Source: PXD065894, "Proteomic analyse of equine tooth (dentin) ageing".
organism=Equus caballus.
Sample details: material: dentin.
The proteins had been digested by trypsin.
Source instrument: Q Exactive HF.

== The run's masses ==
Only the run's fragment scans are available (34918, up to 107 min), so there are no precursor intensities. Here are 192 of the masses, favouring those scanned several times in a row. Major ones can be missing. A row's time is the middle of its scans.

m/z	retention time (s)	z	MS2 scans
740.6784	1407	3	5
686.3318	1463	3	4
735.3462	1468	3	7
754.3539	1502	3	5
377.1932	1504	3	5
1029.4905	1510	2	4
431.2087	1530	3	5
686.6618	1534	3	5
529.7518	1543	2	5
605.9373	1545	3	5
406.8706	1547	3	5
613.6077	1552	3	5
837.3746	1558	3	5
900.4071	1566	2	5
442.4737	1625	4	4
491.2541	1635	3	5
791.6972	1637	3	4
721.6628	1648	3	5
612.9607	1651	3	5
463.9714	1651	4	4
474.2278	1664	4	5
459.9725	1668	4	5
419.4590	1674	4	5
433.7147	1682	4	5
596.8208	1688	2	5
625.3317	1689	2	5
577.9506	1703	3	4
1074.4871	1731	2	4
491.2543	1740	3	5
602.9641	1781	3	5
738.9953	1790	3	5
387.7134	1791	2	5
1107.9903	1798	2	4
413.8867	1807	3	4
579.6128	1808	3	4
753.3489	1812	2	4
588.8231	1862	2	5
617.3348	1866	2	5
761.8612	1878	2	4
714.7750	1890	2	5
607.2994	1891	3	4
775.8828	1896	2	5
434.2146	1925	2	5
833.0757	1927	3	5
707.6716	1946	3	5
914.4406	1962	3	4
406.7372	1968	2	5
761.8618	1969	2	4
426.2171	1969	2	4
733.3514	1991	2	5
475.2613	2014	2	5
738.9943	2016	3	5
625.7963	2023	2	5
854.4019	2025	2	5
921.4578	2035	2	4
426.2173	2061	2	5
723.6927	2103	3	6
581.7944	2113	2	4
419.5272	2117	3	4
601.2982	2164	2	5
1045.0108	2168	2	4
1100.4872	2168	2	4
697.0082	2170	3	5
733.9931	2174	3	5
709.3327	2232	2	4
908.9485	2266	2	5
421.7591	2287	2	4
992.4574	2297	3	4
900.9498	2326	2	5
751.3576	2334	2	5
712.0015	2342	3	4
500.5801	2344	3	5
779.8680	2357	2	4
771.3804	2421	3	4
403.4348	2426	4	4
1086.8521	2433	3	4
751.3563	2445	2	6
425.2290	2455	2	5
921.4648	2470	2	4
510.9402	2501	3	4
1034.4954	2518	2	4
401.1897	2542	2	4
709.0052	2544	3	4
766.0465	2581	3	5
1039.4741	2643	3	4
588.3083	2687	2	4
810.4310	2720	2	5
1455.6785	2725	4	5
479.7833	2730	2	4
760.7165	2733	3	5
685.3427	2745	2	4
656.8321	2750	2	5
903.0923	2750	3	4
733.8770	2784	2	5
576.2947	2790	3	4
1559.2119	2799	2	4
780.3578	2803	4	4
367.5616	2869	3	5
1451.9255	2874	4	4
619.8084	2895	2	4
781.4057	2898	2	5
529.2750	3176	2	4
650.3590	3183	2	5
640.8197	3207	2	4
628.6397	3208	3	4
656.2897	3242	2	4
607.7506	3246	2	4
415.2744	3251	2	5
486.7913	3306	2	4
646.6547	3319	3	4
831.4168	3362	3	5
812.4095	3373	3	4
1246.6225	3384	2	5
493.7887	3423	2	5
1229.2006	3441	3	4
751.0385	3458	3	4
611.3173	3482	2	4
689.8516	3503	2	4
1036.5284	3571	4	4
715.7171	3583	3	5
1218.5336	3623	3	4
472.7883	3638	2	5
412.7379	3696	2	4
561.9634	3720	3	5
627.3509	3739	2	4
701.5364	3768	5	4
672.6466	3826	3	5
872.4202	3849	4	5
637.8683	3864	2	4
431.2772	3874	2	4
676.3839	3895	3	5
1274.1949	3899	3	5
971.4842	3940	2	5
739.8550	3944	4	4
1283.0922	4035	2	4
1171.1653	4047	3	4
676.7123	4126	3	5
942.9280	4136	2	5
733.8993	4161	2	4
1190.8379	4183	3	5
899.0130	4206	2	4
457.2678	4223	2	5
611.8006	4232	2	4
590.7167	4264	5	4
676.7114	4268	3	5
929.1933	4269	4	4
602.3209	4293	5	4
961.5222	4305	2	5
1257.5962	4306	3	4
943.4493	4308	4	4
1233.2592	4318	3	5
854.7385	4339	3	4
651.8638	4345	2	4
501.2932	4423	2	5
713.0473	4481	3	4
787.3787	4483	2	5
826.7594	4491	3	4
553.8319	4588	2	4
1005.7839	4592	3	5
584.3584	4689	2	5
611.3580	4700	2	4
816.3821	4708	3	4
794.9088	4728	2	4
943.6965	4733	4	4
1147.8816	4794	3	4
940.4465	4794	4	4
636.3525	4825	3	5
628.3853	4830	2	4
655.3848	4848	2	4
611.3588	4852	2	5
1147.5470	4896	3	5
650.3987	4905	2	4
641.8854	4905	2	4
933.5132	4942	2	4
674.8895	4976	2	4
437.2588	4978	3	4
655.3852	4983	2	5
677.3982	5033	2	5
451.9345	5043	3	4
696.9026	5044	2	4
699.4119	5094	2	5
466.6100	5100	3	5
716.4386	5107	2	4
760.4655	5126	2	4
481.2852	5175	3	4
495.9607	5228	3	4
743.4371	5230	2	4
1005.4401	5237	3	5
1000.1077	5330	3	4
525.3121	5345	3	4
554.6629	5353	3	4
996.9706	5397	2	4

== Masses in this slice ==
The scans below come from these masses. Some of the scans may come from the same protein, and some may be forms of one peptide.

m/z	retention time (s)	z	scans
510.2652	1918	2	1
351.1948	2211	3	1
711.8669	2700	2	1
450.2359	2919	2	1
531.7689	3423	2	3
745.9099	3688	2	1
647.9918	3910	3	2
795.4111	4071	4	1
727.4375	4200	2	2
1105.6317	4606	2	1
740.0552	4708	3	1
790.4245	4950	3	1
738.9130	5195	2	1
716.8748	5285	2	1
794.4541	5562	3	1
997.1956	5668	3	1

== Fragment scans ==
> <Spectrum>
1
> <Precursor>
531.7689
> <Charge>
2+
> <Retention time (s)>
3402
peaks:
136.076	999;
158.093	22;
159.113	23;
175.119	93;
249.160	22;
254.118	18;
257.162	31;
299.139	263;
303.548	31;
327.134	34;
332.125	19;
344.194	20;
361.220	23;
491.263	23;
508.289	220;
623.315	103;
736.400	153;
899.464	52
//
Peptide: YYLDFSVR - firm, 99%
Source protein: Histidine-rich glycoprotein (hrg, A0A915VF08)
Matched peaks:
y1 175.119
y3 361.220
y4 508.289
y5 623.315
y6 736.400
y7 899.464
b2 327.134
y1-NH3 158.093
y2-NH3 257.162
y3-NH3 344.194
y4-NH3 491.263
a2 299.139
immonium Y 136.076

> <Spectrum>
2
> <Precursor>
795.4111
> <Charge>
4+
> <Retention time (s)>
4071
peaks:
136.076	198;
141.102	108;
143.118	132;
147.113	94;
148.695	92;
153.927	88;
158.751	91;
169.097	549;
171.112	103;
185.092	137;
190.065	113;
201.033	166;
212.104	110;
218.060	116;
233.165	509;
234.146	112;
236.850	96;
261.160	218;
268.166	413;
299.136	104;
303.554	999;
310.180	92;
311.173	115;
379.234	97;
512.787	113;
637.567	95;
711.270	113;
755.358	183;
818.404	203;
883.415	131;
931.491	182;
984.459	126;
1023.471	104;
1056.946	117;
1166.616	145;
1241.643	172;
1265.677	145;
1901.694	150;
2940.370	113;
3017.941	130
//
Peptide: GC[Carbamidomethyl]PAVLPIDHVYGTLGIVGATTTQGYSDVSK picked at isotope +2 - tentative, 60%
Source protein: Periostin (POSTN, F6Y0G5), if the peptide is right
Matched peaks:
y1 147.113
y2 234.146
y7 755.358
y8 883.415
y9 984.459
y24++ 1241.643
b2 218.060
a2 190.065
immonium Y 136.076

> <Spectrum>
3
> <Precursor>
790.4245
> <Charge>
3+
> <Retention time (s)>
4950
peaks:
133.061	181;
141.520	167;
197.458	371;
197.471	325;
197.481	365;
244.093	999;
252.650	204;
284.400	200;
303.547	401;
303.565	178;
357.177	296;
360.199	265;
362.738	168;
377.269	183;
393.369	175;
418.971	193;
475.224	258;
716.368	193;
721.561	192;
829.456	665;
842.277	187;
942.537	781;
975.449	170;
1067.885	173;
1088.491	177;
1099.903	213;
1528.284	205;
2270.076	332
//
Peptide: N[Deamidated]QILNLTTDNANILLQIDNAR picked at isotope +1 - good, 85%
Source protein: Keratin, type I cytoskeletal 10 (KRT10, P13645, Homo sapiens) (or a close relative), a common contaminant
Matched peaks:
y3 360.199
y4 475.224
y6 716.368
y7 829.456
y8 942.537
b2 244.093
b3 357.177

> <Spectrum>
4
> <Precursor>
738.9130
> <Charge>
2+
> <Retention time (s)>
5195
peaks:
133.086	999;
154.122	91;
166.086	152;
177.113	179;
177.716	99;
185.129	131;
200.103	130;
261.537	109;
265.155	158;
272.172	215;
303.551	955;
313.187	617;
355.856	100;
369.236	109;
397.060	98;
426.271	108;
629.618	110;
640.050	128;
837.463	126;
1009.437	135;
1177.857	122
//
Peptide: IAQLPLTGSMSIVF - good, 90%
Source protein: Serpin family F member 1 (SERPINF1, A0A9L0TIY3)
Matched peaks:
y1 166.086
y2 265.155
b2 185.129
b3 313.187
b4 426.271

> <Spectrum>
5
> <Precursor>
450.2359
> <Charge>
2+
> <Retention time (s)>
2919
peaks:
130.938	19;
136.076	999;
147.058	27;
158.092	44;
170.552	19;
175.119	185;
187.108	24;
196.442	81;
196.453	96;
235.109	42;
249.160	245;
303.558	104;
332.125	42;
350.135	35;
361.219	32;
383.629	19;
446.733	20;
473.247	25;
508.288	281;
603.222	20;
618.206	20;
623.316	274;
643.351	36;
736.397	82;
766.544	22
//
Against scan 1, the neutral mass is about 163.07 Da lighter. Recurring here: scan 1's y1, y3, y4, y5 and y6.
Peptide: YLDFSVR - firm, 99%
Source protein: Histidine-rich glycoprotein (hrg, A0A915VF08)
Matched peaks:
y1 175.119
y3 361.219
y4 508.288
y5 623.316
y6 736.397
y1-NH3 158.092
a2 249.160
int. SV 187.108
int. FS 235.109
int. DFS-H2O 332.125
int. DFS 350.135
immonium Y 136.076

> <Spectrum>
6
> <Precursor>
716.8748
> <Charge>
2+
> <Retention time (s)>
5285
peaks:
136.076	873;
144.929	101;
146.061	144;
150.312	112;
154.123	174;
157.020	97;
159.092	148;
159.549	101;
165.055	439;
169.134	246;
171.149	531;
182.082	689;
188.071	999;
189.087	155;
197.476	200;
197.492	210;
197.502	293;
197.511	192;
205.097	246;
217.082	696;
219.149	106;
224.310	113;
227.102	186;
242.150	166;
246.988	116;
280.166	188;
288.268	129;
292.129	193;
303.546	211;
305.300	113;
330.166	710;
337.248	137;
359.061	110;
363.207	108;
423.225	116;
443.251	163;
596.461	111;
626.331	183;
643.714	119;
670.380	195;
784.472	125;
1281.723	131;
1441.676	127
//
Peptide: SELLQVSTFFVY - good, 85%
Source protein: Histidine-rich glycoprotein (hrg, A0A915VF08)
Matched peaks:
y1 182.082
b2 217.082
b3 330.166
b4 443.251
b6 670.380
a2 189.087
immonium Y 136.076

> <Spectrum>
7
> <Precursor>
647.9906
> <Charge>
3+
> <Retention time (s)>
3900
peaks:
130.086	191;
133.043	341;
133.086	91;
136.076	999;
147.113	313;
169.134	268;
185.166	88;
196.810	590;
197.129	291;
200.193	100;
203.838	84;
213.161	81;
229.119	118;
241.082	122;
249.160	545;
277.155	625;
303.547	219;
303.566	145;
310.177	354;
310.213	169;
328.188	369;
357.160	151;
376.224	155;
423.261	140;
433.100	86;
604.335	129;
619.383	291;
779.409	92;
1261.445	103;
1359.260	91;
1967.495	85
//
Peptide: YLVLDVEESDC[Carbamidomethyl]PVLYK - firm, 99%
Source protein: Histidine-rich glycoprotein (hrg, A0A915VF08)
Matched peaks:
y1 147.113
y2 310.177
y3 423.261
y5 619.383
y6 779.409
b2 277.155
b3 376.224
b5 604.335
y1-NH3 130.086
a2 249.160
int. PV-CO 169.134
int. LV-CO 185.166
int. PV 197.129
int. LV 213.161
int. LD 229.119
int. PVL 310.213
int. VLD 328.188
int. C[Carbamidomethyl]PV 357.160
immonium C(cam) 133.043
immonium Y 136.076

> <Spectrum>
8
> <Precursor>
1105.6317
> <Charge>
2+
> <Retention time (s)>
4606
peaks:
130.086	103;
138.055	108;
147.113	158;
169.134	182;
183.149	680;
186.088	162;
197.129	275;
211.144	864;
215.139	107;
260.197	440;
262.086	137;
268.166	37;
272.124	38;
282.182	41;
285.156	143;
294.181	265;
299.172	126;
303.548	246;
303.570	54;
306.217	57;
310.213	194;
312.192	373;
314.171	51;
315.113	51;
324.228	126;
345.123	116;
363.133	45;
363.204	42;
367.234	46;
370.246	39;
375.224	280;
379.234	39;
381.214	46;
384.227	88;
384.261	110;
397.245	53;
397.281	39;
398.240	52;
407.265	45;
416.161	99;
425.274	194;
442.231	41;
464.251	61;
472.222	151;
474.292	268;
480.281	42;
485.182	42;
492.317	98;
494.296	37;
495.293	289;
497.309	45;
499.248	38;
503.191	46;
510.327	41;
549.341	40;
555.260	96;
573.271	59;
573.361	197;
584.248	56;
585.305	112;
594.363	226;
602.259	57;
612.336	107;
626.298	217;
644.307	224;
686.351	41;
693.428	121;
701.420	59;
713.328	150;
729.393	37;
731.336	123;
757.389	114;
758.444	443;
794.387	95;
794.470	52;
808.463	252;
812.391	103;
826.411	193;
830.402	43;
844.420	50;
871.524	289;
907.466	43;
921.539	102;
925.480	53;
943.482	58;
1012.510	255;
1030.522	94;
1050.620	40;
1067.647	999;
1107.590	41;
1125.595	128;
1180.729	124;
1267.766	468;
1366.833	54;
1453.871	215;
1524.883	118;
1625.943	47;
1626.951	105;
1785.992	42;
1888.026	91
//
Peptide: IPITC[Carbamidomethyl]TASVSLPVIGQVVDLK - firm, 99%
Source protein: BPI fold containing family A member 2 (BPIFA2, F7DU87)
Matched peaks:
y1 147.113
y2 260.197
y3 375.224
y4 474.292
y5 573.361
y6 701.420
y7 758.444
y8 871.524
y10 1067.647
y11 1180.729
y12 1267.766
y13 1366.833
y14 1453.871
y16 1625.943
y17 1785.992
b2 211.144
b3 324.228
b4 425.274
b5 585.305
b6 686.351
b7 757.389
b8 844.420
b9 943.482
b10 1030.522
y1-NH3 130.086
y10-NH3 1050.620
b3-H2O 306.217
b4-H2O 407.265
b8-H2O 826.411
b9-H2O 925.480
b10-H2O 1012.510
b11-H2O 1125.595
a2 183.149
a4 397.281
a7 729.393
int. PV-CO 169.134
int. GQ 186.088
int. PV 197.129
int. IT 215.139
int. TC[Carbamidomethyl] 262.086
int. GQV 285.156
int. PIT-H2O 294.181
int. IGQ 299.172
int. LPV 310.213
int. PIT 312.192
int. VVD 314.171
int. TC[Carbamidomethyl]T-H2O 345.123
int. TC[Carbamidomethyl]T 363.133
int. PVIG 367.234
int. GQVV 384.227
int. VSLP 397.245
int. VIGQ 398.240
int. QVVD 442.231
int. PITC[Carbamidomethyl] 472.222
int. PVIGQ 495.293
int. PITC[Carbamidomethyl]T 573.271
int. PVIGQV 594.363
int. PITC[Carbamidomethyl]TA 644.307

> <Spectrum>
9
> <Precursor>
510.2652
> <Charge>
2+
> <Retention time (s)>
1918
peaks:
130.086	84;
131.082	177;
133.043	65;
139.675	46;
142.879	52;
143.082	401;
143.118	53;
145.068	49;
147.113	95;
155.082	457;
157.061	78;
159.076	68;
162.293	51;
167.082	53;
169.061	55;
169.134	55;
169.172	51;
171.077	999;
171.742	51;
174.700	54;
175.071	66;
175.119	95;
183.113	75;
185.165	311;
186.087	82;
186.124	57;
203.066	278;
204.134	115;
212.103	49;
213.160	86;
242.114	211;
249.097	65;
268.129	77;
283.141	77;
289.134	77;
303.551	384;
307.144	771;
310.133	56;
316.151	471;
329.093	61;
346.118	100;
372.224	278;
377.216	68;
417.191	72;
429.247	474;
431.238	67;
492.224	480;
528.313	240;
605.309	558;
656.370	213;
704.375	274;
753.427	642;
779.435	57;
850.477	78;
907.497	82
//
Peptide: SDIVIGQC[Carbamidomethyl]K - firm, 99%
Source protein: Histidine-rich glycoprotein (hrg, A0A915VF08)
Matched peaks:
y1 147.113
y2 307.144
y4 492.224
y5 605.309
y6 704.375
b2 203.066
b3 316.151
y1-NH3 130.086
y2-H2O 289.134
y3-H2O 417.191
a2 175.071
int. GQC[Carbamidomethyl] 346.118
immonium C(cam) 133.043

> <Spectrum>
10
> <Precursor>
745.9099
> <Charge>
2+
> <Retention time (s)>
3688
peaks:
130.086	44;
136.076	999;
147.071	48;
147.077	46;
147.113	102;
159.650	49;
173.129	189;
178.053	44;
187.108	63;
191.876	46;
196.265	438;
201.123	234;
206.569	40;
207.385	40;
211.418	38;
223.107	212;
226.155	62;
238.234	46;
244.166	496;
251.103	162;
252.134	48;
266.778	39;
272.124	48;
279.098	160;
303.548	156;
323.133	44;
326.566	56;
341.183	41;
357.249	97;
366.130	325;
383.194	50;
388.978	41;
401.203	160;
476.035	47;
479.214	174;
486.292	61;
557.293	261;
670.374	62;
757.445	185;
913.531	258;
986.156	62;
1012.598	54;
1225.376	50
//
Peptide: LSYDVGVSALEIPK - firm, 99%
Source protein: Histidine-rich glycoprotein (hrg, A0A915VF08)
Matched peaks:
y1 147.113
y2 244.166
y3 357.249
y4 486.292
y7 757.445
y9 913.531
y10 1012.598
b2 201.123
b4 479.214
y1-NH3 130.086
y2-H2O 226.155
a2 173.129
int. VS 187.108
int. SY-CO 223.107
int. SY 251.103
int. DVG 272.124
int. YD 279.098
int. SYD 366.130
int. SALE 401.203
immonium Y 136.076

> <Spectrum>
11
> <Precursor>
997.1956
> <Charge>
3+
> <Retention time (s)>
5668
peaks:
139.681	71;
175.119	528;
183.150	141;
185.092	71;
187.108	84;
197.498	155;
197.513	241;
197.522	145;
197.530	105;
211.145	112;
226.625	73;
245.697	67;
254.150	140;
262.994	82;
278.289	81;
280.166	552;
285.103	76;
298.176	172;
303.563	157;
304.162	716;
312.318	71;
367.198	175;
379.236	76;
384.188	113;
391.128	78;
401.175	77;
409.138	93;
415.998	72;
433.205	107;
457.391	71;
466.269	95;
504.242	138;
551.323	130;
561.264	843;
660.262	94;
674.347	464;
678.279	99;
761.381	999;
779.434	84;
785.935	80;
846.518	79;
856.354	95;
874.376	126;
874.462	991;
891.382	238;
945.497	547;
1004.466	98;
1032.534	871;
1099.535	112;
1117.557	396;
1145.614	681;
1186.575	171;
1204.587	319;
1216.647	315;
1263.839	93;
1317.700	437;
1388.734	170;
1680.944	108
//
Peptide: SSM[Oxidation]SPTANVLLSPLSVATALSALSLGAEQ[Deamidated]R picked at isotope +1 - good, 90%
Source protein: Serpin family F member 1 (SERPINF1, A0A9L0TIY3)
Matched peaks:
y1 175.119
y2 304.162
y3 433.205
y4 504.242
y5 561.264
y6 674.347
y7 761.381
y8 874.462
y9 945.497
y10 1032.534
y11 1145.614
y12 1216.647
y13 1317.700
y14 1388.734
b4 409.138
b7 678.279
b9 891.382
b10 1004.466
b11 1117.557
b12 1204.587
b4-H2O 391.128
b7-H2O 660.262
b11-H2O 1099.535
b12-H2O 1186.575
int. PL-CO 183.150
int. SP 185.092
int. SV 187.108
int. PL 211.145
int. LSP-H2O 280.166
int. LSP 298.176
int. PTAN 384.188

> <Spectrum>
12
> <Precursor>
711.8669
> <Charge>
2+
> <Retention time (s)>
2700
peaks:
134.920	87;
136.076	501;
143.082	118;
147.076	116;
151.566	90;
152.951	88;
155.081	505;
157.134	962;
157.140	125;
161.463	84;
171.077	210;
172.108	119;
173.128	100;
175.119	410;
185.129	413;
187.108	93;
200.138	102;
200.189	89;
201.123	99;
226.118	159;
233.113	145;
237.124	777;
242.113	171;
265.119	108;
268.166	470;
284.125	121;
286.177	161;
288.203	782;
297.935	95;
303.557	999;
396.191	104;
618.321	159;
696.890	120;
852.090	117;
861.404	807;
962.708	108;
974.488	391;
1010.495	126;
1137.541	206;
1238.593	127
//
Peptide: AITYLNESQDLR - firm, 99%
Source protein: Histidine-rich glycoprotein (hrg, A0A915VF08)
Matched peaks:
y1 175.119
y2 288.203
y5 618.321
y7 861.404
y8 974.488
y9 1137.541
y10 1238.593
b2 185.129
b3 286.177
b3-H2O 268.166
a2 157.134
int. TY-CO 237.124
int. TY 265.119
immonium Y 136.076

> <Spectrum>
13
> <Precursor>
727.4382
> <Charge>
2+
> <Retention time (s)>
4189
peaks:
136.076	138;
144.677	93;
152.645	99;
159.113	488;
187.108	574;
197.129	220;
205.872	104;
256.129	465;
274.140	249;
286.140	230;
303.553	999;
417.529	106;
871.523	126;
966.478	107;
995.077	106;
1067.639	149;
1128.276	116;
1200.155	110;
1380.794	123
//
Relative to scan 8, the neutral mass is about 756.39 Da lighter. Shared peaks include scan 8's y8 and y10. Shifted by that mass: scan 8's b10 to 274.140 (b3 here).
Peptide: SVSLPVIGQVVDLK - good, 90%
Source protein: BPI fold containing family A member 2 (BPIFA2, F7DU87)
Matched peaks:
y8 871.523
y10 1067.639
b2 187.108
b3 274.140
b3-H2O 256.129
a2 159.113
int. PV 197.129

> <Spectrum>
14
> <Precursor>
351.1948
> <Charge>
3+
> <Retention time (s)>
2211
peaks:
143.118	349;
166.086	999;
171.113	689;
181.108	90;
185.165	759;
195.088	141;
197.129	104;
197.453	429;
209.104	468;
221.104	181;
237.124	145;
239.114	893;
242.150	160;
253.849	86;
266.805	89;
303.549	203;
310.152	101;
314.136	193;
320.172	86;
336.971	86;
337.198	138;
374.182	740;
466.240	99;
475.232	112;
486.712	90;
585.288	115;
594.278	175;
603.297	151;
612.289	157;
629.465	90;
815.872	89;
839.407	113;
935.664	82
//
Peptide: VLGAVHTHAF - firm, 99%
Source protein: Amine oxidase (AOC2, A0A9L0TLM3)
Matched peaks:
y1 166.086
y2 237.124
y3 374.182
y4 475.232
y5 612.289
y5-H2O 594.278
a2 185.165
int. LGA 242.150
int. THA 310.152

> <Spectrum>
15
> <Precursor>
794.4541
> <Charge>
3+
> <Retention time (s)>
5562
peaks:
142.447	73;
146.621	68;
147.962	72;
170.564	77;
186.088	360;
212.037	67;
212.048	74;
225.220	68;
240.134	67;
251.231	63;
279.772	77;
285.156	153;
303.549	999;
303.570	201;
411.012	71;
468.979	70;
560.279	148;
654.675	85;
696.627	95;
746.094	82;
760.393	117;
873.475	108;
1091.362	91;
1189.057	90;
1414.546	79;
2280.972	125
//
Peptide: ANVLLSPLSVATALSALSLGAEQR - tentative, 60%
Source protein: Serpin family F member 1 (SERPINF1, A0A9L0TIY3), if the peptide is right
Matched peaks:
y5 560.279
y7 760.393
y8 873.475
b2 186.088
b3 285.156

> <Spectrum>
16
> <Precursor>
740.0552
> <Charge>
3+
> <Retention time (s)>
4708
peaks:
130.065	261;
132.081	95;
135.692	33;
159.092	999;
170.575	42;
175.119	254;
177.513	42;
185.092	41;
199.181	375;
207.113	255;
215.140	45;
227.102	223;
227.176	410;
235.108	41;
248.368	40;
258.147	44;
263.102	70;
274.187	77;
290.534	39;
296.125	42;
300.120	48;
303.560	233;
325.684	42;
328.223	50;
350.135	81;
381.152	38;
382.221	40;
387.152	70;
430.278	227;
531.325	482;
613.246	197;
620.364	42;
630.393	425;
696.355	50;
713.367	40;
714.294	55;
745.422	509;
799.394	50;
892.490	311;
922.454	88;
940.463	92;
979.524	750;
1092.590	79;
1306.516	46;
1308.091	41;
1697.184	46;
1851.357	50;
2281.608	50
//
Peptide: LLTPSDSPEWLSFDVTGVVR - firm, 99%
Source protein: Transforming growth factor beta-1 proprotein (TGFB1, O19011)
Matched peaks:
y1 175.119
y2 274.187
y4 430.278
y5 531.325
y6 630.393
y7 745.422
y8 892.490
y9 979.524
b2 227.176
b3 328.223
b9 940.463
b7-H2O 696.355
b9-H2O 922.454
a2 199.181
int. PS 185.092
int. SF-CO 207.113
int. LT 215.140
int. PE 227.102
int. SF 235.108
int. VTG 258.147
int. FD 263.102
int. PSD 300.120
int. SFD 350.135
int. PSDS 387.152
int. PSDSPE 613.246
immonium W 159.092

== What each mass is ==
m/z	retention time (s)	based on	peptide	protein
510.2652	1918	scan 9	SDIVIGQC[Carbamidomethyl]K	hrg
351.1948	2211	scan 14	VLGAVHTHAF	AOC2
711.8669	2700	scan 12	AITYLNESQDLR	hrg
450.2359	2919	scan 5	YLDFSVR	hrg
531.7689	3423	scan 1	YYLDFSVR	hrg
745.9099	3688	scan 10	LSYDVGVSALEIPK	hrg
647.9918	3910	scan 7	YLVLDVEESDC[Carbamidomethyl]PVLYK	hrg
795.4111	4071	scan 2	GC[Carbamidomethyl]PAVLPIDHVYGTLGIVGATTTQGYSDVSK picked at isotope +2 (uncertain)	POSTN, if the peptide is right
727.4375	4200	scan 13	SVSLPVIGQVVDLK	BPIFA2
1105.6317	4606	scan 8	IPITC[Carbamidomethyl]TASVSLPVIGQVVDLK	BPIFA2
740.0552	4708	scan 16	LLTPSDSPEWLSFDVTGVVR	TGFB1
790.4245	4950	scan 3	N[Deamidated]QILNLTTDNANILLQIDNAR picked at isotope +1	KRT10 of Homo sapiens (or a close relative), a contaminant
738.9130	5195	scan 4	IAQLPLTGSMSIVF	SERPINF1
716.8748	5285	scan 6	SELLQVSTFFVY	hrg
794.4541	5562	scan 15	ANVLLSPLSVATALSALSLGAEQR (uncertain)	SERPINF1, if the peptide is right
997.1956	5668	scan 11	SSM[Oxidation]SPTANVLLSPLSVATALSALSLGAEQ[Deamidated]R picked at isotope +1	SERPINF1

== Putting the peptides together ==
- Scans 1, 5, 6, 7, 9, 10 and 12: 7 peptides of Histidine-rich glycoprotein (hrg, A0A915VF08). These scans cover residues 71-86, 101-109, 112-123, 197-204, 225-238 and 494-505 of its 509 residues.
- Scans 4 and 11: 2 peptides of Serpin family F member 1 (SERPINF1, A0A9L0TIY3). These scans cover residues 79-108 and 272-285 of its 426 residues. Scan 15 may belong here too.
- Scans 8 and 13: 2 peptides of BPI fold containing family A member 2 (BPIFA2, F7DU87). These scans cover residues 127-147 of its 249 residues.